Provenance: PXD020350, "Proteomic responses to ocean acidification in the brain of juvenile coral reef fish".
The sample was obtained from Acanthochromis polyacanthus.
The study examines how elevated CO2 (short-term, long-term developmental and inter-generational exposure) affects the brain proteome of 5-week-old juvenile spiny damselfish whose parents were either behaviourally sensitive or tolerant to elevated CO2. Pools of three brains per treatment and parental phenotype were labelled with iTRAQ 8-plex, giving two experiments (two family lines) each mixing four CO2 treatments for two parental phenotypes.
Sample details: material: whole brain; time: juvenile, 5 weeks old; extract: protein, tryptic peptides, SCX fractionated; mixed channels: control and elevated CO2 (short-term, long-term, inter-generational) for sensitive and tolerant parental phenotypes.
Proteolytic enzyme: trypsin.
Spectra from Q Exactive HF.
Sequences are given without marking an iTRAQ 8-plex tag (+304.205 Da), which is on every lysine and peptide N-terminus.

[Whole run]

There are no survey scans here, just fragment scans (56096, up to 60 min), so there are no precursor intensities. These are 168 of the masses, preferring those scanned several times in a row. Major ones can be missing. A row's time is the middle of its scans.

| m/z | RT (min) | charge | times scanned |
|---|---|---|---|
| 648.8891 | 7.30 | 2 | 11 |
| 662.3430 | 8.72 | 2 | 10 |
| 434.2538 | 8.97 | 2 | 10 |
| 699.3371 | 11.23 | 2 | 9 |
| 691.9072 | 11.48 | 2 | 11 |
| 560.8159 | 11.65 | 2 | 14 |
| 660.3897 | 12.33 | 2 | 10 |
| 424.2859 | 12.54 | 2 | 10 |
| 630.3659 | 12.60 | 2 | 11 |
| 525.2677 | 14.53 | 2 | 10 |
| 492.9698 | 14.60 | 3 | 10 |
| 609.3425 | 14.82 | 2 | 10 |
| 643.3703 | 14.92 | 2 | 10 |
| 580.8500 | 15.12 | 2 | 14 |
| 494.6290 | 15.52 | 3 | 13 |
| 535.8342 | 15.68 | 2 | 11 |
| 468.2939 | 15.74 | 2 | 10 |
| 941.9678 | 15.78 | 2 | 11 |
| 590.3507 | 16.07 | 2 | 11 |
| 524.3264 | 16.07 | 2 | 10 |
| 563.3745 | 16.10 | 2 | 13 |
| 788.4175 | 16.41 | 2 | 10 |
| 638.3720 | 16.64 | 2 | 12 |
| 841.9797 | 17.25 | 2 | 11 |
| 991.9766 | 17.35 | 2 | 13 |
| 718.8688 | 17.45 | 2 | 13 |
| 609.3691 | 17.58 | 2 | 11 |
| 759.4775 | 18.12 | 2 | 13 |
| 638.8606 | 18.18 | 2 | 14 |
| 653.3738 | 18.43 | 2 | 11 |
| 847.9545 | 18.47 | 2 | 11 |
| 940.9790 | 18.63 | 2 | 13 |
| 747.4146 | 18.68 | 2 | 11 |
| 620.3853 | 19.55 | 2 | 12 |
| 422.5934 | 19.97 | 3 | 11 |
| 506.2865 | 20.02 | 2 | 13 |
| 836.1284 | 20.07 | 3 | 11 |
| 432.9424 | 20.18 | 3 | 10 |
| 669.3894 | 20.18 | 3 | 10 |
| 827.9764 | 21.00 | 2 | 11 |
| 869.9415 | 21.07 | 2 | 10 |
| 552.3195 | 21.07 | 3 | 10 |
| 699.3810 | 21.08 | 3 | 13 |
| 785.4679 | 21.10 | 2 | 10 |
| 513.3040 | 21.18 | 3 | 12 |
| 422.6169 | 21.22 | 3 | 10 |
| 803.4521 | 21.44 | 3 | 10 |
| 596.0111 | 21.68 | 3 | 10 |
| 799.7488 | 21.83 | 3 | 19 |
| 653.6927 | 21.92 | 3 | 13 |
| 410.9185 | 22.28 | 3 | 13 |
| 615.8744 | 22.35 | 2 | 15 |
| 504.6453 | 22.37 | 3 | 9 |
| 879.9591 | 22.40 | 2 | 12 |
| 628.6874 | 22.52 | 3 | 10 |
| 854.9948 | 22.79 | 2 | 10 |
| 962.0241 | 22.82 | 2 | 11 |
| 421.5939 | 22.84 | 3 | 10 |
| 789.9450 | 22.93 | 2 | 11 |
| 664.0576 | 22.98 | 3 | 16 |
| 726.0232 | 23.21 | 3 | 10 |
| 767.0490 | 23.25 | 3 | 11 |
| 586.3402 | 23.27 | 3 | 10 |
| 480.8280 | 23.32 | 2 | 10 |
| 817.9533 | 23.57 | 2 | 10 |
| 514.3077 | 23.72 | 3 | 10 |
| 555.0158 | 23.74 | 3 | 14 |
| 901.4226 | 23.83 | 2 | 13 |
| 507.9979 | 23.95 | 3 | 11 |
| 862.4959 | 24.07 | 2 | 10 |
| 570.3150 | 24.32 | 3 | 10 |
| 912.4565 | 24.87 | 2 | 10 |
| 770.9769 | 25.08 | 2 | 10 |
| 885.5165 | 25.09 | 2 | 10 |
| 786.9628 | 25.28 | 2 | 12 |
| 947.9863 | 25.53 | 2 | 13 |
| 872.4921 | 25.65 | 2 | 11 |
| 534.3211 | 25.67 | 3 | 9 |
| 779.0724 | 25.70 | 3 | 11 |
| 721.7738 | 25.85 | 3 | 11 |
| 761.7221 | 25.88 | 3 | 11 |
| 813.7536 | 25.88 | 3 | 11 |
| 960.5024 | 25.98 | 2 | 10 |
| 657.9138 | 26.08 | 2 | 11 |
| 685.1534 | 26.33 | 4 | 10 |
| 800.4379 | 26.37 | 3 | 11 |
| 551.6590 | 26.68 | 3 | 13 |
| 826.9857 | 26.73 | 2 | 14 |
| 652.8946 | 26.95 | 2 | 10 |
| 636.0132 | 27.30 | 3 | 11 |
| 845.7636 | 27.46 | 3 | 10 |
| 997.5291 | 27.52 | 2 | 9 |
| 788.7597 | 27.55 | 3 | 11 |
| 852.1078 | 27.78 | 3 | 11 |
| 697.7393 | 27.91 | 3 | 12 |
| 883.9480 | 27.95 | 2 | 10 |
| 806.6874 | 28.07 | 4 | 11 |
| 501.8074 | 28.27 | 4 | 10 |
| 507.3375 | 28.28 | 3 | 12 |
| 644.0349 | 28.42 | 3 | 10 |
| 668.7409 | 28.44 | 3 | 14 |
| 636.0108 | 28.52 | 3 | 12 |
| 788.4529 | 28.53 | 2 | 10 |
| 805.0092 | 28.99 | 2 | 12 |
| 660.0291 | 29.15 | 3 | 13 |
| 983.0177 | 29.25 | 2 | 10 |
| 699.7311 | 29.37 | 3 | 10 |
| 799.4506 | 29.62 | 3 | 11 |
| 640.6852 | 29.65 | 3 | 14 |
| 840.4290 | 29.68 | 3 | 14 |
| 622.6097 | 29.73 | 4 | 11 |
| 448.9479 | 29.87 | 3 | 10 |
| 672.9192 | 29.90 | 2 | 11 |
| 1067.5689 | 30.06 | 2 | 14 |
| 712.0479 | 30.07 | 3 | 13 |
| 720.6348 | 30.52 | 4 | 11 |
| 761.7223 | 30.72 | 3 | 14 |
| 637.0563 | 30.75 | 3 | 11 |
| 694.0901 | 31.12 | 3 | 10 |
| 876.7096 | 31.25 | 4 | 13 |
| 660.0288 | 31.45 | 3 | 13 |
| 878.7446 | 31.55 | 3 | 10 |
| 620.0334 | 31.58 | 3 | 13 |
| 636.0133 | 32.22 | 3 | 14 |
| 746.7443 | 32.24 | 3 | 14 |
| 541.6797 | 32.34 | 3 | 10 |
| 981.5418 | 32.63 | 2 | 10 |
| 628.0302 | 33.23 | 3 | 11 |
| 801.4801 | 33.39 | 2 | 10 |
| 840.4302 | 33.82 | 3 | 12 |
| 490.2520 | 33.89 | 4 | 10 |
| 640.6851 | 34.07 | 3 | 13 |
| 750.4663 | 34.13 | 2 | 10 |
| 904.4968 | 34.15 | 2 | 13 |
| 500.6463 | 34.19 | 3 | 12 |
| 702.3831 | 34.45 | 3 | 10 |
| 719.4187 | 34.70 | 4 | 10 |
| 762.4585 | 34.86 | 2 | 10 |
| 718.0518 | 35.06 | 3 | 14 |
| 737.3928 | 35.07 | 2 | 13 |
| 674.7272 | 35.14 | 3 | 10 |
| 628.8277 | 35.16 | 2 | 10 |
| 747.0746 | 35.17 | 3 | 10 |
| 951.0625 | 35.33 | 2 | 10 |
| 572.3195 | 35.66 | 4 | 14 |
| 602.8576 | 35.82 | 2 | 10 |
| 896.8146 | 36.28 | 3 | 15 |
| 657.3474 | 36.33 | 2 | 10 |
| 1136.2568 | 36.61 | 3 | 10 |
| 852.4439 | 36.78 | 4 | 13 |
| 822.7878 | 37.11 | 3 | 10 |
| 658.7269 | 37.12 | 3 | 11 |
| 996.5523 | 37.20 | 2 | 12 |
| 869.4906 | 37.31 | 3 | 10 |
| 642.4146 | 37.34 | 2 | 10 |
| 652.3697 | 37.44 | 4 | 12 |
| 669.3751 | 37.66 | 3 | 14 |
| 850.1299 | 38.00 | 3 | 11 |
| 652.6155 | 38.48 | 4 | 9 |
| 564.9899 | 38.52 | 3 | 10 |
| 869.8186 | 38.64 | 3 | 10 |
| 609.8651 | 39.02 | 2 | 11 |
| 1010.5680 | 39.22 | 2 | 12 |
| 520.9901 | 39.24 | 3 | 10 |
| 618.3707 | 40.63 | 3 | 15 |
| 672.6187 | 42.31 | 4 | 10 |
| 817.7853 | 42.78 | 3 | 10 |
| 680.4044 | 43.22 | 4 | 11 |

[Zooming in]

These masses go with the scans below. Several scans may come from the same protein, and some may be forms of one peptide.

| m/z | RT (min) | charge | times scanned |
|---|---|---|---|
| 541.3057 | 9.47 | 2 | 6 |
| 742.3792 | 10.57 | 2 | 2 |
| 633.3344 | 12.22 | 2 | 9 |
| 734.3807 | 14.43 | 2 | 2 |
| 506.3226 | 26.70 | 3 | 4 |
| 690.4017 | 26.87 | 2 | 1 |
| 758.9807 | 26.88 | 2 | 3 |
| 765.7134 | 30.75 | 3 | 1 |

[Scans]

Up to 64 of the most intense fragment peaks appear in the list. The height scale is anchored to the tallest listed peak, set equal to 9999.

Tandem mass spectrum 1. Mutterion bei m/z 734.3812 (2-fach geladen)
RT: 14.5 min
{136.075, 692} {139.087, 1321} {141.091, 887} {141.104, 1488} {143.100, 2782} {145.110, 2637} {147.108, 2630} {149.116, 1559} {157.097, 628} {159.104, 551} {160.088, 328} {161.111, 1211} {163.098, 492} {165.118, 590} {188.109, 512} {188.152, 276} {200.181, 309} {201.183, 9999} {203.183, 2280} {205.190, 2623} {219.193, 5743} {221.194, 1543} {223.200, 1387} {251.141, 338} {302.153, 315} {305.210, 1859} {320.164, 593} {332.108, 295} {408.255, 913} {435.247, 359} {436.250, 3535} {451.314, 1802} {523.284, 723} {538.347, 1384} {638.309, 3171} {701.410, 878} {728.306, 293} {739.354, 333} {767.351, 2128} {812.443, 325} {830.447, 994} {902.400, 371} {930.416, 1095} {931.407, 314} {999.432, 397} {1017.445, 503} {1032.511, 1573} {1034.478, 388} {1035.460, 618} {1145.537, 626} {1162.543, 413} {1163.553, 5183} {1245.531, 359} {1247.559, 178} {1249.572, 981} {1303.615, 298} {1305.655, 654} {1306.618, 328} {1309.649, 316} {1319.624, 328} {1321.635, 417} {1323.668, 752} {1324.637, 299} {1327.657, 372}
Leading candidate: MSDEYSK, 99%
Peak identities:
{136.075, 692}(Imm-Y) {139.087, 1321}(none) {141.091, 887}(none) {141.104, 1488}(none) {143.100, 2782}(none) {145.110, 2637}(none) {147.108, 2630}(none) {149.116, 1559}(none) {157.097, 628}(none) {159.104, 551}(none) {160.088, 328}(none) {161.111, 1211}(none) {163.098, 492}(none) {165.118, 590}(none) {188.109, 512}(none) {188.152, 276}(none) {200.181, 309}(none) {201.183, 9999}(none) {203.183, 2280}(none) {205.190, 2623}(none) {219.193, 5743}(none) {221.194, 1543}(none) {223.200, 1387}(none) {251.141, 338}(none) {302.153, 315}(none) {305.210, 1859}(cleaved tag) {320.164, 593}(none) {332.108, 295}(int SDE) {408.255, 913}(a1) {435.247, 359}(none) {436.250, 3535}(b1) {451.314, 1802}(y1) {523.284, 723}(b2) {538.347, 1384}(y2) {638.309, 3171}(b3) {701.410, 878}(y3) {728.306, 293}(none) {739.354, 333}(a4) {767.351, 2128}(b4) {812.443, 325}(y4-H2O) {830.447, 994}(y4) {902.400, 371}(none) {930.416, 1095}(b5) {931.407, 314}(none) {999.432, 397}(b6-H2O) {1017.445, 503}(b6) {1032.511, 1573}(y6) {1034.478, 388}(none) {1035.460, 618}(none) {1145.537, 626}(none) {1162.543, 413}(none) {1163.553, 5183}(none) {1245.531, 359}(none) {1247.559, 178}(none) {1249.572, 981}(none) {1303.615, 298}(none) {1305.655, 654}(none) {1306.618, 328}(none) {1309.649, 316}(none) {1319.624, 328}(none) {1321.635, 417}(none) {1323.668, 752}(none) {1324.637, 299}(none) {1327.657, 372}(none)

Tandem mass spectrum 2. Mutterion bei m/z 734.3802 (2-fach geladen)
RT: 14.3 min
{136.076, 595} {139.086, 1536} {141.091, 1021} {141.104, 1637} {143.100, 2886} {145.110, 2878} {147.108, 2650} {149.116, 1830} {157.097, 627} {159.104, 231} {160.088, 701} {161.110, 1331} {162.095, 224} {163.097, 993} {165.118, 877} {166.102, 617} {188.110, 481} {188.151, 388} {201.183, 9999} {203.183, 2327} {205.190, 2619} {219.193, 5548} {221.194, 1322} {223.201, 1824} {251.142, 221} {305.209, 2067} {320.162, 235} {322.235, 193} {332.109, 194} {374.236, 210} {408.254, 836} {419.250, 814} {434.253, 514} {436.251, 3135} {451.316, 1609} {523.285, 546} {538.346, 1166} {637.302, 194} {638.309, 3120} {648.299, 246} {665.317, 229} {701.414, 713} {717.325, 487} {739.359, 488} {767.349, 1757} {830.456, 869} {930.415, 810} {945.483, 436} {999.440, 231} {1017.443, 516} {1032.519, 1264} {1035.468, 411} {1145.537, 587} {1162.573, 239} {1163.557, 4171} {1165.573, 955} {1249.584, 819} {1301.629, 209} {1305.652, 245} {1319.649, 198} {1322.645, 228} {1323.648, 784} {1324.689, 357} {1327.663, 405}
Same precursor as scan 1 and at about the same time. Recurring here: that scan's b4, b5, b6, y1, y2, y3, y4 and y6.
Leading candidate: MSDEYSK, 99%
Peak identities:
{136.076, 595}(Imm-Y) {139.086, 1536}(none) {141.091, 1021}(none) {141.104, 1637}(none) {143.100, 2886}(none) {145.110, 2878}(none) {147.108, 2650}(none) {149.116, 1830}(none) {157.097, 627}(none) {159.104, 231}(none) {160.088, 701}(none) {161.110, 1331}(none) {162.095, 224}(none) {163.097, 993}(none) {165.118, 877}(none) {166.102, 617}(none) {188.110, 481}(none) {188.151, 388}(none) {201.183, 9999}(none) {203.183, 2327}(none) {205.190, 2619}(none) {219.193, 5548}(none) {221.194, 1322}(none) {223.201, 1824}(none) {251.142, 221}(none) {305.209, 2067}(cleaved tag) {320.162, 235}(none) {322.235, 193}(none) {332.109, 194}(int SDE) {374.236, 210}(none) {408.254, 836}(a1) {419.250, 814}(none) {434.253, 514}(none) {436.251, 3135}(b1) {451.316, 1609}(y1) {523.285, 546}(b2) {538.346, 1166}(y2) {637.302, 194}(none) {638.309, 3120}(b3) {648.299, 246}(none) {665.317, 229}(none) {701.414, 713}(y3) {717.325, 487}(none) {739.359, 488}(a4) {767.349, 1757}(b4) {830.456, 869}(y4) {930.415, 810}(b5) {945.483, 436}(y5) {999.440, 231}(b6-H2O) {1017.443, 516}(b6) {1032.519, 1264}(y6) {1035.468, 411}(none) {1145.537, 587}(none) {1162.573, 239}(none) {1163.557, 4171}(none) {1165.573, 955}(none) {1249.584, 819}(none) {1301.629, 209}(none) {1305.652, 245}(none) {1319.649, 198}(none) {1322.645, 228}(none) {1323.648, 784}(none) {1324.689, 357}(none) {1327.663, 405}(none)

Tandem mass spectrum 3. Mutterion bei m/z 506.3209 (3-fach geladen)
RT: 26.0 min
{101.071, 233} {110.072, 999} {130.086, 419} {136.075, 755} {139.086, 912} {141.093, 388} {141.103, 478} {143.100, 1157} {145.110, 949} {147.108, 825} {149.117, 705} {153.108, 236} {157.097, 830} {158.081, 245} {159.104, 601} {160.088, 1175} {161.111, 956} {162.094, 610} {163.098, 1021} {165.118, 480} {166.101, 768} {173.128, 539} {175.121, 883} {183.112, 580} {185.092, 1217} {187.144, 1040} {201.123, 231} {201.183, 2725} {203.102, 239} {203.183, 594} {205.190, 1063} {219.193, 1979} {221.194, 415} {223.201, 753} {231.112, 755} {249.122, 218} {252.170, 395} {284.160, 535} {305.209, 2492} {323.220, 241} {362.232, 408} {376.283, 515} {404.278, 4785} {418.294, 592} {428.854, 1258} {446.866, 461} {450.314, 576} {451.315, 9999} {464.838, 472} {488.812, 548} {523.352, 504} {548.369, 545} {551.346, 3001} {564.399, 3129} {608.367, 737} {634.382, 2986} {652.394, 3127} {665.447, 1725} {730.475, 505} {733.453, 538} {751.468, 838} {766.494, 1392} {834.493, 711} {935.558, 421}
Leading candidate: VFTVTTIK, 99%
Peak identities:
{101.071, 233}(none) {110.072, 999}(none) {130.086, 419}(none) {136.075, 755}(none) {139.086, 912}(none) {141.093, 388}(none) {141.103, 478}(none) {143.100, 1157}(none) {145.110, 949}(none) {147.108, 825}(none) {149.117, 705}(none) {153.108, 236}(none) {157.097, 830}(none) {158.081, 245}(none) {159.104, 601}(none) {160.088, 1175}(none) {161.111, 956}(none) {162.094, 610}(none) {163.098, 1021}(none) {165.118, 480}(none) {166.101, 768}(none) {173.128, 539}(int TV-CO) {175.121, 883}(none) {183.112, 580}(int TV-H2O) {185.092, 1217}(int TT-H2O) {187.144, 1040}(none) {201.123, 231}(int TV) {201.183, 2725}(none) {203.102, 239}(int TT) {203.183, 594}(none) {205.190, 1063}(none) {219.193, 1979}(none) {221.194, 415}(none) {223.201, 753}(none) {231.112, 755}(int FT-H2O) {249.122, 218}(int FT) {252.170, 395}(none) {284.160, 535}(none) {305.209, 2492}(cleaved tag) {323.220, 241}(none) {362.232, 408}(none) {376.283, 515}(a1) {404.278, 4785}(b1) {418.294, 592}(none) {428.854, 1258}(none) {446.866, 461}(none) {450.314, 576}(none) {451.315, 9999}(y1) {464.838, 472}(none) {488.812, 548}(none) {523.352, 504}(a2) {548.369, 545}(none) {551.346, 3001}(b2) {564.399, 3129}(y2) {608.367, 737}(none) {634.382, 2986}(b3-H2O) {652.394, 3127}(b3) {665.447, 1725}(y3) {730.475, 505}(none) {733.453, 538}(b4-H2O) {751.468, 838}(b4) {766.494, 1392}(y4) {834.493, 711}(b5-H2O) {935.558, 421}(none)

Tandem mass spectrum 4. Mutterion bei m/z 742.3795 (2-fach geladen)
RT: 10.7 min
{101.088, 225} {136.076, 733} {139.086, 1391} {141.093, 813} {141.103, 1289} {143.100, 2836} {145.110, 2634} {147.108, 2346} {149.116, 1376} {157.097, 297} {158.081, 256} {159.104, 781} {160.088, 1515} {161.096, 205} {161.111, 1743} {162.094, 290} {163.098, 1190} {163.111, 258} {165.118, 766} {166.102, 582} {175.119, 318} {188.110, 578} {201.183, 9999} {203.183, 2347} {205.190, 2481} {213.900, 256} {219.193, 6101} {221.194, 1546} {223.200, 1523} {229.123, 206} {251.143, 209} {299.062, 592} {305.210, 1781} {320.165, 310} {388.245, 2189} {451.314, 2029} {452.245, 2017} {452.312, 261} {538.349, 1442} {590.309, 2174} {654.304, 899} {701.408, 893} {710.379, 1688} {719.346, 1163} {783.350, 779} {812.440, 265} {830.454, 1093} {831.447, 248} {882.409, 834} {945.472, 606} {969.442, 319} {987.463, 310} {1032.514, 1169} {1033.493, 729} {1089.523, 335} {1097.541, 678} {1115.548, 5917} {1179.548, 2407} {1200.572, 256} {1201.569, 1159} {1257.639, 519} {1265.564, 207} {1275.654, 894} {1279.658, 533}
Compared with scan 1, the neutral mass is about 16.00 Da heavier. Shared peaks include scan 1's y1, y2, y3, y4 and y6. Shifted by that mass: that scan's b1 to 452.245, b3 to 654.304, b4 to 783.350.
Leading candidate: M(ox)SDEYSK, 90%
Peak identities:
{101.088, 225}(none) {136.076, 733}(Imm-Y) {139.086, 1391}(none) {141.093, 813}(none) {141.103, 1289}(none) {143.100, 2836}(none) {145.110, 2634}(none) {147.108, 2346}(none) {149.116, 1376}(none) {157.097, 297}(none) {158.081, 256}(none) {159.104, 781}(none) {160.088, 1515}(none) {161.096, 205}(none) {161.111, 1743}(none) {162.094, 290}(none) {163.098, 1190}(none) {163.111, 258}(none) {165.118, 766}(none) {166.102, 582}(none) {175.119, 318}(none) {188.110, 578}(none) {201.183, 9999}(none) {203.183, 2347}(none) {205.190, 2481}(none) {213.900, 256}(none) {219.193, 6101}(none) {221.194, 1546}(none) {223.200, 1523}(none) {229.123, 206}(none) {251.143, 209}(none) {299.062, 592}(none) {305.210, 1781}(cleaved tag) {320.165, 310}(none) {388.245, 2189}(none) {451.314, 2029}(y1) {452.245, 2017}(b1) {452.312, 261}(none) {538.349, 1442}(y2) {590.309, 2174}(b3-CH4SO) {654.304, 899}(b3) {701.408, 893}(y3) {710.379, 1688}(prec-CH4SO 2+) {719.346, 1163}(b4-CH4SO) {783.350, 779}(b4) {812.440, 265}(y4-H2O) {830.454, 1093}(y4) {831.447, 248}(none) {882.409, 834}(b5-CH4SO) {945.472, 606}(y5) {969.442, 319}(b6-CH4SO) {987.463, 310}(none) {1032.514, 1169}(y6) {1033.493, 729}(none) {1089.523, 335}(none) {1097.541, 678}(none) {1115.548, 5917}(none) {1179.548, 2407}(none) {1200.572, 256}(none) {1201.569, 1159}(none) {1257.639, 519}(none) {1265.564, 207}(none) {1275.654, 894}(none) {1279.658, 533}(none)

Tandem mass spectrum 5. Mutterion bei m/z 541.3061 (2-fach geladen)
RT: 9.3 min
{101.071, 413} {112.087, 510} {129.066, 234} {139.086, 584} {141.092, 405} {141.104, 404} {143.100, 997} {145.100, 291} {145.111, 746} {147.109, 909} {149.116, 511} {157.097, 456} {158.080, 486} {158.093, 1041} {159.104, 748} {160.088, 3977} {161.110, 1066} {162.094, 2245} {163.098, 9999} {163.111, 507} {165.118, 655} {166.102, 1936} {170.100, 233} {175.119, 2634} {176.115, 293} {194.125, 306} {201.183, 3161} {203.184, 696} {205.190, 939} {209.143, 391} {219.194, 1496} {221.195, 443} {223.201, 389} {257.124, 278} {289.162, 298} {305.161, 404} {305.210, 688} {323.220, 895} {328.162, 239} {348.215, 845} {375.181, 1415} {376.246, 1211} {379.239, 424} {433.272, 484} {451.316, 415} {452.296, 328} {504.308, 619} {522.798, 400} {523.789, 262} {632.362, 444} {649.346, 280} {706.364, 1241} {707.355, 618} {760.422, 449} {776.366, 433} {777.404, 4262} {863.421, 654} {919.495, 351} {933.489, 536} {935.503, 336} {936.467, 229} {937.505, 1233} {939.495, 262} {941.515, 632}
Leading candidate: AGAQQFR, 90%
Peak identities:
{101.071, 413}(Imm-Q) {112.087, 510}(Imm-R-NH3) {129.066, 234}(none) {139.086, 584}(none) {141.092, 405}(none) {141.104, 404}(none) {143.100, 997}(none) {145.100, 291}(none) {145.111, 746}(none) {147.109, 909}(none) {149.116, 511}(none) {157.097, 456}(none) {158.080, 486}(none) {158.093, 1041}(y1-NH3) {159.104, 748}(none) {160.088, 3977}(none) {161.110, 1066}(none) {162.094, 2245}(none) {163.098, 9999}(none) {163.111, 507}(none) {165.118, 655}(none) {166.102, 1936}(none) {170.100, 233}(none) {175.119, 2634}(y1) {176.115, 293}(none) {194.125, 306}(none) {201.183, 3161}(none) {203.184, 696}(none) {205.190, 939}(none) {209.143, 391}(none) {219.194, 1496}(none) {221.195, 443}(none) {223.201, 389}(none) {257.124, 278}(none) {289.162, 298}(none) {305.161, 404}(y2-NH3) {305.210, 688}(cleaved tag) {323.220, 895}(none) {328.162, 239}(none) {348.215, 845}(none) {375.181, 1415}(none) {376.246, 1211}(b1) {379.239, 424}(none) {433.272, 484}(b2) {451.316, 415}(none) {452.296, 328}(none) {504.308, 619}(b3) {522.798, 400}(none) {523.789, 262}(none) {632.362, 444}(b4) {649.346, 280}(y5) {706.364, 1241}(y6) {707.355, 618}(none) {760.422, 449}(b5) {776.366, 433}(none) {777.404, 4262}(none) {863.421, 654}(none) {919.495, 351}(none) {933.489, 536}(none) {935.503, 336}(none) {936.467, 229}(none) {937.505, 1233}(none) {939.495, 262}(none) {941.515, 632}(none)

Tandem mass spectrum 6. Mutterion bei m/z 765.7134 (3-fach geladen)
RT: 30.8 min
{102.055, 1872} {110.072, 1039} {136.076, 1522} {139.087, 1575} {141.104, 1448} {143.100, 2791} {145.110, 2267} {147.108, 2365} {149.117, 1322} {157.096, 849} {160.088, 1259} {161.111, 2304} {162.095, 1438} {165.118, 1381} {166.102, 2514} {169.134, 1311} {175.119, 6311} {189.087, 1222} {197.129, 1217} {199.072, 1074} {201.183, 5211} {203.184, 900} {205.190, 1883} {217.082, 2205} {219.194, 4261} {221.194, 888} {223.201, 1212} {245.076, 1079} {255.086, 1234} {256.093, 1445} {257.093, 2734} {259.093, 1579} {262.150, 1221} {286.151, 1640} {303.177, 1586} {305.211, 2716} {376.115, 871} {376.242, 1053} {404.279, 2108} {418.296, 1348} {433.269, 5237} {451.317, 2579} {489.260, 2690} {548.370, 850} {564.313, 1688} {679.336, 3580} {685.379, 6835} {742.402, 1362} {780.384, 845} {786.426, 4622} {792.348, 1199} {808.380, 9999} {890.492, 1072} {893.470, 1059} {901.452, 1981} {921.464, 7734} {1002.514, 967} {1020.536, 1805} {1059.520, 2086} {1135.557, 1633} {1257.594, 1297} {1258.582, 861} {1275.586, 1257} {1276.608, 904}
Leading candidate: QMDELVDTGTDTPVWQR, 99%
Peak identities:
{102.055, 1872}(Imm-E) {110.072, 1039}(none) {136.076, 1522}(none) {139.087, 1575}(none) {141.104, 1448}(none) {143.100, 2791}(none) {145.110, 2267}(none) {147.108, 2365}(none) {149.117, 1322}(none) {157.096, 849}(none) {160.088, 1259}(none) {161.111, 2304}(none) {162.095, 1438}(none) {165.118, 1381}(none) {166.102, 2514}(none) {169.134, 1311}(int PV-CO) {175.119, 6311}(y1) {189.087, 1222}(int DT-CO) {197.129, 1217}(int PV) {199.072, 1074}(int DT-H2O) {201.183, 5211}(none) {203.184, 900}(none) {205.190, 1883}(none) {217.082, 2205}(int DT) {219.194, 4261}(none) {221.194, 888}(none) {223.201, 1212}(none) {245.076, 1079}(int DE) {255.086, 1234}(none) {256.093, 1445}(none) {257.093, 2734}(none) {259.093, 1579}(none) {262.150, 1221}(none) {286.151, 1640}(y2-NH3) {303.177, 1586}(y2) {305.211, 2716}(cleaved tag) {376.115, 871}(int MDE) {376.242, 1053}(none) {404.279, 2108}(none) {418.296, 1348}(none) {433.269, 5237}(b1) {451.317, 2579}(none) {489.260, 2690}(y3) {548.370, 850}(none) {564.313, 1688}(b2) {679.336, 3580}(b3) {685.379, 6835}(y5) {742.402, 1362}(none) {780.384, 845}(a4) {786.426, 4622}(y6) {792.348, 1199}(none) {808.380, 9999}(b4) {890.492, 1072}(none) {893.470, 1059}(a5) {901.452, 1981}(y7) {921.464, 7734}(b5) {1002.514, 967}(y8) {1020.536, 1805}(b6) {1059.520, 2086}(y9) {1135.557, 1633}(b7) {1257.594, 1297}(y11-H2O) {1258.582, 861}(y11-NH3) {1275.586, 1257}(y11) {1276.608, 904}(b9-NH3)

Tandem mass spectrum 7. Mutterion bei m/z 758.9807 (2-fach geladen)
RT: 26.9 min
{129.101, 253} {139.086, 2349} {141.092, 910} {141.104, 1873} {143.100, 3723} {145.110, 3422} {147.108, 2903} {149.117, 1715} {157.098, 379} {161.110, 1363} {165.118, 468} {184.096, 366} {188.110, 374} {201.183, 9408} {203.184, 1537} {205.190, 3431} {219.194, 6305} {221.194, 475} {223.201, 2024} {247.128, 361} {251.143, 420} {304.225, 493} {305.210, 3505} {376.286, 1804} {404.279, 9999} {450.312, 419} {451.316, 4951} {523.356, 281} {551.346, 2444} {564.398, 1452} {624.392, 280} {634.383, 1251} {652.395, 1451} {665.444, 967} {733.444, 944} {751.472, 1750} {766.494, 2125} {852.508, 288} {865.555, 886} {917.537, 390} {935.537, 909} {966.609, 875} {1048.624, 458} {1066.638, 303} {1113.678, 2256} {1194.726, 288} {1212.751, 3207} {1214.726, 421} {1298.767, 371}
The same neutral mass as scan 3, at another charge. Shared peaks include that scan's b1, b2, b3, y1, y2, y3 and y4.
Leading candidate: VFTVTTIK, 99%
Peak identities:
{129.101, 253}(none) {139.086, 2349}(none) {141.092, 910}(none) {141.104, 1873}(none) {143.100, 3723}(none) {145.110, 3422}(none) {147.108, 2903}(none) {149.117, 1715}(none) {157.098, 379}(none) {161.110, 1363}(none) {165.118, 468}(none) {184.096, 366}(none) {188.110, 374}(none) {201.183, 9408}(none) {203.184, 1537}(none) {205.190, 3431}(none) {219.194, 6305}(none) {221.194, 475}(none) {223.201, 2024}(none) {247.128, 361}(none) {251.143, 420}(none) {304.225, 493}(none) {305.210, 3505}(cleaved tag) {376.286, 1804}(a1) {404.279, 9999}(b1) {450.312, 419}(none) {451.316, 4951}(y1) {523.356, 281}(a2) {551.346, 2444}(b2) {564.398, 1452}(y2) {624.392, 280}(none) {634.383, 1251}(b3-H2O) {652.395, 1451}(b3) {665.444, 967}(y3) {733.444, 944}(b4-H2O) {751.472, 1750}(none) {766.494, 2125}(y4) {852.508, 288}(b5) {865.555, 886}(y5) {917.537, 390}(none) {935.537, 909}(b6-H2O) {966.609, 875}(y6) {1048.624, 458}(b7-H2O) {1066.638, 303}(b7) {1113.678, 2256}(y7) {1194.726, 288}(none) {1212.751, 3207}(none) {1214.726, 421}(none) {1298.767, 371}(none)

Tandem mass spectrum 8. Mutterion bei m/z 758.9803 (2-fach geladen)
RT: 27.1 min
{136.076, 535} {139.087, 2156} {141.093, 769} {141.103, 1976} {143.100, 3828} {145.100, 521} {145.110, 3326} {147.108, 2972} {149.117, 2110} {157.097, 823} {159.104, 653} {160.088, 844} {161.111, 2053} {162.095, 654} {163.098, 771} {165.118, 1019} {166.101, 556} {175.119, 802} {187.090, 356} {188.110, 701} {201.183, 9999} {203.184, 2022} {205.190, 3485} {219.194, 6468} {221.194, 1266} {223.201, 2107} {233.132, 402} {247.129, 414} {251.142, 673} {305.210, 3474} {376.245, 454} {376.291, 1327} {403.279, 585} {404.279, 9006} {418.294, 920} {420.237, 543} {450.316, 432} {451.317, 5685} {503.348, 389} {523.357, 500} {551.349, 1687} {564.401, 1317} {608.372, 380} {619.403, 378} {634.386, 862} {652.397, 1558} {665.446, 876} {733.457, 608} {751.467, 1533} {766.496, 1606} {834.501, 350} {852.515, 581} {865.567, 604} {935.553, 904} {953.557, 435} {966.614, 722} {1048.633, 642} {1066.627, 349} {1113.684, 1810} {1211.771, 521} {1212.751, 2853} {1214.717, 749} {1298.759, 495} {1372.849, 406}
Same precursor as scan 7 and at about the same time. Shared peaks include scan 7's b7, y1, y2, y3, y4, y5, y6 and y7.
Leading candidate: VFTVTTIK, 99%
Peak identities:
{136.076, 535}(none) {139.087, 2156}(none) {141.093, 769}(none) {141.103, 1976}(none) {143.100, 3828}(none) {145.100, 521}(none) {145.110, 3326}(none) {147.108, 2972}(none) {149.117, 2110}(none) {157.097, 823}(none) {159.104, 653}(none) {160.088, 844}(none) {161.111, 2053}(none) {162.095, 654}(none) {163.098, 771}(none) {165.118, 1019}(none) {166.101, 556}(none) {175.119, 802}(none) {187.090, 356}(none) {188.110, 701}(none) {201.183, 9999}(none) {203.184, 2022}(none) {205.190, 3485}(none) {219.194, 6468}(none) {221.194, 1266}(none) {223.201, 2107}(none) {233.132, 402}(none) {247.129, 414}(none) {251.142, 673}(none) {305.210, 3474}(cleaved tag) {376.245, 454}(none) {376.291, 1327}(a1) {403.279, 585}(none) {404.279, 9006}(b1) {418.294, 920}(none) {420.237, 543}(none) {450.316, 432}(none) {451.317, 5685}(y1) {503.348, 389}(none) {523.357, 500}(a2) {551.349, 1687}(b2) {564.401, 1317}(y2) {608.372, 380}(none) {619.403, 378}(none) {634.386, 862}(b3-H2O) {652.397, 1558}(b3) {665.446, 876}(y3) {733.457, 608}(b4-H2O) {751.467, 1533}(b4) {766.496, 1606}(y4) {834.501, 350}(b5-H2O) {852.515, 581}(b5) {865.567, 604}(y5) {935.553, 904}(b6-H2O) {953.557, 435}(b6) {966.614, 722}(y6) {1048.633, 642}(b7-H2O) {1066.627, 349}(b7) {1113.684, 1810}(y7) {1211.771, 521}(none) {1212.751, 2853}(none) {1214.717, 749}(none) {1298.759, 495}(none) {1372.849, 406}(none)

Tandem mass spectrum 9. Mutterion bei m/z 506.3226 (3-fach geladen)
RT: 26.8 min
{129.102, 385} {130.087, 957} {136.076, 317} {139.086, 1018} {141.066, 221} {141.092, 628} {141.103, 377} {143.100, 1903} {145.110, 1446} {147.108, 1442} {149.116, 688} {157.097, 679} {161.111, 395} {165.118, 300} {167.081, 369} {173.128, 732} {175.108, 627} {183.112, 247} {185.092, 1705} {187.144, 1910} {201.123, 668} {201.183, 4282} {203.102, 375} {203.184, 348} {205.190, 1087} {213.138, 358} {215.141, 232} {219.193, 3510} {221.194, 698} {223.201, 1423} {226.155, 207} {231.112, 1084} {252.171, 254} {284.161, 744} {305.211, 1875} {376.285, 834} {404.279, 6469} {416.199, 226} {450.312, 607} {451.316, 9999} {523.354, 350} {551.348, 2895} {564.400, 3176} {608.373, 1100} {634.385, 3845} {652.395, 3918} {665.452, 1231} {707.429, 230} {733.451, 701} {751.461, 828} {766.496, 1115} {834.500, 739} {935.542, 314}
The same neutral mass as scan 8, in a different charge state and at about the same time. The peaks in common include that scan's b1, b2, b3, b4, y1, y2, y3 and y4.
Leading candidate: VFTVTTIK, 99%
Peak identities:
{129.102, 385}(none) {130.087, 957}(none) {136.076, 317}(none) {139.086, 1018}(none) {141.066, 221}(none) {141.092, 628}(none) {141.103, 377}(none) {143.100, 1903}(none) {145.110, 1446}(none) {147.108, 1442}(none) {149.116, 688}(none) {157.097, 679}(none) {161.111, 395}(none) {165.118, 300}(none) {167.081, 369}(none) {173.128, 732}(int TV-CO) {175.108, 627}(int TT-CO) {183.112, 247}(int TV-H2O) {185.092, 1705}(int TT-H2O) {187.144, 1910}(none) {201.123, 668}(int TV) {201.183, 4282}(none) {203.102, 375}(int TT) {203.184, 348}(none) {205.190, 1087}(none) {213.138, 358}(none) {215.141, 232}(none) {219.193, 3510}(none) {221.194, 698}(none) {223.201, 1423}(none) {226.155, 207}(none) {231.112, 1084}(none) {252.171, 254}(none) {284.161, 744}(none) {305.211, 1875}(cleaved tag) {376.285, 834}(a1) {404.279, 6469}(b1) {416.199, 226}(none) {450.312, 607}(none) {451.316, 9999}(y1) {523.354, 350}(a2) {551.348, 2895}(b2) {564.400, 3176}(y2) {608.373, 1100}(none) {634.385, 3845}(b3-H2O) {652.395, 3918}(b3) {665.452, 1231}(y3) {707.429, 230}(none) {733.451, 701}(b4-H2O) {751.461, 828}(b4) {766.496, 1115}(y4) {834.500, 739}(b5-H2O) {935.542, 314}(b6-H2O)

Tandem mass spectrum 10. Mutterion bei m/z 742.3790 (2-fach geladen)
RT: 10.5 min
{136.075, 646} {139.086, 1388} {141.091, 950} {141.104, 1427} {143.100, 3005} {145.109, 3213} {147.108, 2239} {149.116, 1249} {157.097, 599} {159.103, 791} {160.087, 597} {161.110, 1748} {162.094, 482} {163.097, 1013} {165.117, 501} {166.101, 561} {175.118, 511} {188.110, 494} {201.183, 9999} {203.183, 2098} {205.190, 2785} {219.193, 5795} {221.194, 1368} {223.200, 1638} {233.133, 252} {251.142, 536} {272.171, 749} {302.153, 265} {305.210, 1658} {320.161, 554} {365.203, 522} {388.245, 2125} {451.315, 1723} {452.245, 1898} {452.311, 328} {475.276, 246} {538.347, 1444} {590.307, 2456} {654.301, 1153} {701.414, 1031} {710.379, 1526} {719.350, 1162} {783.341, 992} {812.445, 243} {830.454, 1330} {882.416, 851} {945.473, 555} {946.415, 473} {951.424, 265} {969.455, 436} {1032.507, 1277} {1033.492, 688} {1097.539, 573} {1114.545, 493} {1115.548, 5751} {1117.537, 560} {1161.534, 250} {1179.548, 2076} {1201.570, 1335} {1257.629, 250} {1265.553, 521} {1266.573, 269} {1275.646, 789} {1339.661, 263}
Same precursor as scan 4 and at about the same time. Shared peaks include that scan's b3, b4, y1, y2, y3, y4, y5 and y6.
Leading candidate: M(ox)SDEYSK, 99%
Peak identities:
{136.075, 646}(Imm-Y) {139.086, 1388}(none) {141.091, 950}(none) {141.104, 1427}(none) {143.100, 3005}(none) {145.109, 3213}(none) {147.108, 2239}(none) {149.116, 1249}(none) {157.097, 599}(none) {159.103, 791}(none) {160.087, 597}(none) {161.110, 1748}(none) {162.094, 482}(none) {163.097, 1013}(none) {165.117, 501}(none) {166.101, 561}(none) {175.118, 511}(none) {188.110, 494}(none) {201.183, 9999}(none) {203.183, 2098}(none) {205.190, 2785}(none) {219.193, 5795}(none) {221.194, 1368}(none) {223.200, 1638}(none) {233.133, 252}(none) {251.142, 536}(none) {272.171, 749}(none) {302.153, 265}(none) {305.210, 1658}(cleaved tag) {320.161, 554}(none) {365.203, 522}(none) {388.245, 2125}(none) {451.315, 1723}(y1) {452.245, 1898}(b1) {452.311, 328}(none) {475.276, 246}(b2-CH4SO) {538.347, 1444}(y2) {590.307, 2456}(b3-CH4SO) {654.301, 1153}(b3) {701.414, 1031}(y3) {710.379, 1526}(prec-CH4SO 2+) {719.350, 1162}(b4-CH4SO) {783.341, 992}(b4) {812.445, 243}(y4-H2O) {830.454, 1330}(y4) {882.416, 851}(none) {945.473, 555}(y5) {946.415, 473}(b5) {951.424, 265}(none) {969.455, 436}(none) {1032.507, 1277}(y6) {1033.492, 688}(none) {1097.539, 573}(none) {1114.545, 493}(none) {1115.548, 5751}(none) {1117.537, 560}(none) {1161.534, 250}(none) {1179.548, 2076}(none) {1201.570, 1335}(none) {1257.629, 250}(none) {1265.553, 521}(none) {1266.573, 269}(none) {1275.646, 789}(none) {1339.661, 263}(none)

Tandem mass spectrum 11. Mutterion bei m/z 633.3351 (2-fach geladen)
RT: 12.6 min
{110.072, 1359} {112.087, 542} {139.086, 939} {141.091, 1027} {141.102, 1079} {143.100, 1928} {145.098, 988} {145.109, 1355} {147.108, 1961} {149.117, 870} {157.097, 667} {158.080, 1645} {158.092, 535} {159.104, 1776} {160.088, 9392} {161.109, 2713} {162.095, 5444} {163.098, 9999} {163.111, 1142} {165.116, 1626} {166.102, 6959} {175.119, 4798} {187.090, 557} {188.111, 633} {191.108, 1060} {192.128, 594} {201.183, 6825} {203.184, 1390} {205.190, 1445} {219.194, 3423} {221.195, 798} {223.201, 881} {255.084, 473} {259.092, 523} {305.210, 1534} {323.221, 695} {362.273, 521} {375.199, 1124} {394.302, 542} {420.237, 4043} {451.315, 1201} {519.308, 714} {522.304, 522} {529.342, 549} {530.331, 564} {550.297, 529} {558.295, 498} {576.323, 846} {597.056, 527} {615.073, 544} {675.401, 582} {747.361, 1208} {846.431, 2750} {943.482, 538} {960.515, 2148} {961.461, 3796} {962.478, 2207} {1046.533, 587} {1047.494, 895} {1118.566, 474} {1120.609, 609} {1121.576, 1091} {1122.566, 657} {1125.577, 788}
Leading candidate: DVGVSEAER, 99%
Peak identities:
{110.072, 1359}(none) {112.087, 542}(Imm-R-NH3) {139.086, 939}(none) {141.091, 1027}(none) {141.102, 1079}(none) {143.100, 1928}(none) {145.098, 988}(none) {145.109, 1355}(none) {147.108, 1961}(none) {149.117, 870}(none) {157.097, 667}(none) {158.080, 1645}(none) {158.092, 535}(y1-NH3) {159.104, 1776}(none) {160.088, 9392}(none) {161.109, 2713}(none) {162.095, 5444}(none) {163.098, 9999}(none) {163.111, 1142}(none) {165.116, 1626}(none) {166.102, 6959}(none) {175.119, 4798}(y1) {187.090, 557}(none) {188.111, 633}(none) {191.108, 1060}(none) {192.128, 594}(none) {201.183, 6825}(none) {203.184, 1390}(none) {205.190, 1445}(none) {219.194, 3423}(none) {221.195, 798}(none) {223.201, 881}(none) {255.084, 473}(none) {259.092, 523}(none) {305.210, 1534}(cleaved tag) {323.221, 695}(none) {362.273, 521}(none) {375.199, 1124}(y3) {394.302, 542}(none) {420.237, 4043}(b1) {451.315, 1201}(none) {519.308, 714}(b2) {522.304, 522}(none) {529.342, 549}(none) {530.331, 564}(none) {550.297, 529}(none) {558.295, 498}(none) {576.323, 846}(none) {597.056, 527}(none) {615.073, 544}(none) {675.401, 582}(b4) {747.361, 1208}(y7) {846.431, 2750}(y8) {943.482, 538}(none) {960.515, 2148}(none) {961.461, 3796}(none) {962.478, 2207}(none) {1046.533, 587}(none) {1047.494, 895}(none) {1118.566, 474}(none) {1120.609, 609}(none) {1121.576, 1091}(none) {1122.566, 657}(none) {1125.577, 788}(none)

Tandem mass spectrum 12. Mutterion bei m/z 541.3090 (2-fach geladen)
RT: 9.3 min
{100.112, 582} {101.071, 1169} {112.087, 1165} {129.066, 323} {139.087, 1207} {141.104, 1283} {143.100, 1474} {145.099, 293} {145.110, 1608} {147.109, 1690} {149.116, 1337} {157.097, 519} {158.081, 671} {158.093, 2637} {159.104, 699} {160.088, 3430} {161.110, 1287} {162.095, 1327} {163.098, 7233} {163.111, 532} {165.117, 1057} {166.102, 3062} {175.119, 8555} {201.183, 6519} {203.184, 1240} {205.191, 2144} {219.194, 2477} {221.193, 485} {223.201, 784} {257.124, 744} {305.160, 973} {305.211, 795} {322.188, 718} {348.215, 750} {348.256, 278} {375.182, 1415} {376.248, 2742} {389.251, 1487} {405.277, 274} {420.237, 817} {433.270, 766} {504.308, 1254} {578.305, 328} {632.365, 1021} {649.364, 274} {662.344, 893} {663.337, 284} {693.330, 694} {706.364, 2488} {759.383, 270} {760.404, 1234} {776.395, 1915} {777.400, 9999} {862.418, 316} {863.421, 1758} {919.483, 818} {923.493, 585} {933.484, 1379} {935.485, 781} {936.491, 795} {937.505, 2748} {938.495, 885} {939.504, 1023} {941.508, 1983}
The same precursor as scan 5 and at about the same time. Shared peaks include scan 5's b1, b2, b3, b4, y1 and y6.
Leading candidate: AGAQQFR, 90%
Peak identities:
{100.112, 582}(none) {101.071, 1169}(Imm-Q) {112.087, 1165}(Imm-R-NH3) {129.066, 323}(none) {139.087, 1207}(none) {141.104, 1283}(none) {143.100, 1474}(none) {145.099, 293}(none) {145.110, 1608}(none) {147.109, 1690}(none) {149.116, 1337}(none) {157.097, 519}(none) {158.081, 671}(none) {158.093, 2637}(y1-NH3) {159.104, 699}(none) {160.088, 3430}(none) {161.110, 1287}(none) {162.095, 1327}(none) {163.098, 7233}(none) {163.111, 532}(none) {165.117, 1057}(none) {166.102, 3062}(none) {175.119, 8555}(y1) {201.183, 6519}(none) {203.184, 1240}(none) {205.191, 2144}(none) {219.194, 2477}(none) {221.193, 485}(none) {223.201, 784}(none) {257.124, 744}(int GAQ) {305.160, 973}(y2-NH3) {305.211, 795}(cleaved tag) {322.188, 718}(y2) {348.215, 750}(none) {348.256, 278}(a1) {375.182, 1415}(none) {376.248, 2742}(b1) {389.251, 1487}(none) {405.277, 274}(a2) {420.237, 817}(none) {433.270, 766}(b2) {504.308, 1254}(b3) {578.305, 328}(y4) {632.365, 1021}(b4) {649.364, 274}(none) {662.344, 893}(none) {663.337, 284}(none) {693.330, 694}(none) {706.364, 2488}(y6) {759.383, 270}(none) {760.404, 1234}(none) {776.395, 1915}(none) {777.400, 9999}(none) {862.418, 316}(none) {863.421, 1758}(none) {919.483, 818}(none) {923.493, 585}(none) {933.484, 1379}(none) {935.485, 781}(none) {936.491, 795}(none) {937.505, 2748}(none) {938.495, 885}(none) {939.504, 1023}(none) {941.508, 1983}(none)

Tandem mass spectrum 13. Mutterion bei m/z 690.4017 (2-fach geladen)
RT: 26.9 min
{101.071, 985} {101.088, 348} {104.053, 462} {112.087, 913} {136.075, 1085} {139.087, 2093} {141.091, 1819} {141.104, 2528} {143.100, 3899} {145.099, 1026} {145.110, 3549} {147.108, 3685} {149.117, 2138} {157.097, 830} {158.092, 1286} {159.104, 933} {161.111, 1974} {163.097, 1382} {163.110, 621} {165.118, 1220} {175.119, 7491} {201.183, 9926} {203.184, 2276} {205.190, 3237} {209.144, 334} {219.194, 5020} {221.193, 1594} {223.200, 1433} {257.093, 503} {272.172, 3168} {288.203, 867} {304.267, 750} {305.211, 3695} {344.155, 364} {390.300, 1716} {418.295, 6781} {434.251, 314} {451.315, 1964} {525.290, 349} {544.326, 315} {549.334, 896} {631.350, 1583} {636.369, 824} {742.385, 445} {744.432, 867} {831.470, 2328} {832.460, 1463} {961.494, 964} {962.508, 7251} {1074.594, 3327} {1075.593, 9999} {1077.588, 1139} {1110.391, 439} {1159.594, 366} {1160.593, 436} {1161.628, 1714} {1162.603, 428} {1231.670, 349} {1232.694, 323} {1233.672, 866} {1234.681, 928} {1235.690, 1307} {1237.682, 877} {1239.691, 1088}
Leading candidate: IMSLSQQIR, 99%
Peak identities:
{101.071, 985}(Imm-Q) {101.088, 348}(none) {104.053, 462}(Imm-M) {112.087, 913}(Imm-R-NH3) {136.075, 1085}(none) {139.087, 2093}(none) {141.091, 1819}(none) {141.104, 2528}(none) {143.100, 3899}(none) {145.099, 1026}(none) {145.110, 3549}(none) {147.108, 3685}(none) {149.117, 2138}(none) {157.097, 830}(none) {158.092, 1286}(y1-NH3) {159.104, 933}(none) {161.111, 1974}(none) {163.097, 1382}(none) {163.110, 621}(none) {165.118, 1220}(none) {175.119, 7491}(y1) {201.183, 9926}(none) {203.184, 2276}(none) {205.190, 3237}(none) {209.144, 334}(none) {219.194, 5020}(none) {221.193, 1594}(none) {223.200, 1433}(none) {257.093, 503}(none) {272.172, 3168}(none) {288.203, 867}(y2) {304.267, 750}(none) {305.211, 3695}(cleaved tag) {344.155, 364}(int SQQ) {390.300, 1716}(a1) {418.295, 6781}(b1) {434.251, 314}(none) {451.315, 1964}(none) {525.290, 349}(none) {544.326, 315}(y4) {549.334, 896}(b2) {631.350, 1583}(y5) {636.369, 824}(b3) {742.385, 445}(none) {744.432, 867}(y6) {831.470, 2328}(y7) {832.460, 1463}(none) {961.494, 964}(none) {962.508, 7251}(y8) {1074.594, 3327}(b7-H2O) {1075.593, 9999}(b7-NH3) {1077.588, 1139}(none) {1110.391, 439}(none) {1159.594, 366}(none) {1160.593, 436}(none) {1161.628, 1714}(none) {1162.603, 428}(none) {1231.670, 349}(none) {1232.694, 323}(none) {1233.672, 866}(none) {1234.681, 928}(none) {1235.690, 1307}(none) {1237.682, 877}(none) {1239.691, 1088}(none)

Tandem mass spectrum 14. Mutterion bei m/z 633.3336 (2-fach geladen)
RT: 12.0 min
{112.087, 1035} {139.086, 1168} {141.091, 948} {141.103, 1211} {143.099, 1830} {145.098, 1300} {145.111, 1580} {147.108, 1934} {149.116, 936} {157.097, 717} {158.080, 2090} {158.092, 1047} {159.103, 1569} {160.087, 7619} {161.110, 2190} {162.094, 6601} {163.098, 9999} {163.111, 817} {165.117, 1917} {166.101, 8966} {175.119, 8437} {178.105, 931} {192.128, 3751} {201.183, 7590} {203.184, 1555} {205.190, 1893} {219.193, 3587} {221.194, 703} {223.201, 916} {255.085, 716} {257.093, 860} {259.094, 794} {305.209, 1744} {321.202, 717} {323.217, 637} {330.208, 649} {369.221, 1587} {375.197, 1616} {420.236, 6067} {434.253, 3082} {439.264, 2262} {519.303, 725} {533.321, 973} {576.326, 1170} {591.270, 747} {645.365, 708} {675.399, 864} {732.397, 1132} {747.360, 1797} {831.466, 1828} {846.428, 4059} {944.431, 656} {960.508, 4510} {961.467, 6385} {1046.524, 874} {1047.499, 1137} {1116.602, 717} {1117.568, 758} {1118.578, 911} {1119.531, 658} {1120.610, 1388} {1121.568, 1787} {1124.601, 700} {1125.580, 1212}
Same precursor as scan 11. Recurring here: scan 11's b1, b2, b4, y1, y3, y7 and y8.
Leading candidate: DVGVSEAER, 99%
Peak identities:
{112.087, 1035}(Imm-R-NH3) {139.086, 1168}(none) {141.091, 948}(none) {141.103, 1211}(none) {143.099, 1830}(none) {145.098, 1300}(none) {145.111, 1580}(none) {147.108, 1934}(none) {149.116, 936}(none) {157.097, 717}(none) {158.080, 2090}(none) {158.092, 1047}(y1-NH3) {159.103, 1569}(none) {160.087, 7619}(none) {161.110, 2190}(none) {162.094, 6601}(none) {163.098, 9999}(none) {163.111, 817}(none) {165.117, 1917}(none) {166.101, 8966}(none) {175.119, 8437}(y1) {178.105, 931}(none) {192.128, 3751}(none) {201.183, 7590}(none) {203.184, 1555}(none) {205.190, 1893}(none) {219.193, 3587}(none) {221.194, 703}(none) {223.201, 916}(none) {255.085, 716}(none) {257.093, 860}(none) {259.094, 794}(none) {305.209, 1744}(cleaved tag) {321.202, 717}(none) {323.217, 637}(none) {330.208, 649}(none) {369.221, 1587}(none) {375.197, 1616}(y3) {420.236, 6067}(b1) {434.253, 3082}(none) {439.264, 2262}(none) {519.303, 725}(b2) {533.321, 973}(none) {576.326, 1170}(b3) {591.270, 747}(y5) {645.365, 708}(none) {675.399, 864}(b4) {732.397, 1132}(none) {747.360, 1797}(y7) {831.466, 1828}(none) {846.428, 4059}(y8) {944.431, 656}(none) {960.508, 4510}(none) {961.467, 6385}(none) {1046.524, 874}(none) {1047.499, 1137}(none) {1116.602, 717}(none) {1117.568, 758}(none) {1118.578, 911}(none) {1119.531, 658}(none) {1120.610, 1388}(none) {1121.568, 1787}(none) {1124.601, 700}(none) {1125.580, 1212}(none)

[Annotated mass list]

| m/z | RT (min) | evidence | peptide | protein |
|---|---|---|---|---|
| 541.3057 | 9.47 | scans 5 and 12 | AGAQQFR | Synaptic vesicle glycoprotein 2A (A0A3Q1GMT9) |
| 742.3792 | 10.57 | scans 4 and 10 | M(ox)SDEYSK | Synaptic vesicle glycoprotein 2A (A0A3Q1GMT9) |
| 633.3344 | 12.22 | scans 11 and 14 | DVGVSEAER | Synaptic vesicle glycoprotein 2A (A0A3Q1GMT9) |
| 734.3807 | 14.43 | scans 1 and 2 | MSDEYSK | Synaptic vesicle glycoprotein 2A (A0A3Q1GMT9) |
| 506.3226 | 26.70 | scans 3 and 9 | VFTVTTIK | Synaptic vesicle glycoprotein 2A (A0A3Q1GMT9) |
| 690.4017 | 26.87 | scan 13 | IMSLSQQIR | Synaptic vesicle glycoprotein 2A (A0A3Q1GMT9) |
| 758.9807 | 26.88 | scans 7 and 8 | VFTVTTIK | Synaptic vesicle glycoprotein 2A (A0A3Q1GMT9) |
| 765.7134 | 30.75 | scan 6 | QMDELVDTGTDTPVWQR | Synaptic vesicle glycoprotein 2A (A0A3Q1GMT9) |

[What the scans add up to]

- Scans 1, 2, 3, 4, 5, 6, 7, 8, 9, 10, 11, 12, 13 and 14: 6 peptides of Synaptic vesicle glycoprotein 2A (A0A3Q1GMT9). These scans cover residues 37-43, 122-137, 387-394, 398-414 and 419-427 of its 737 residues.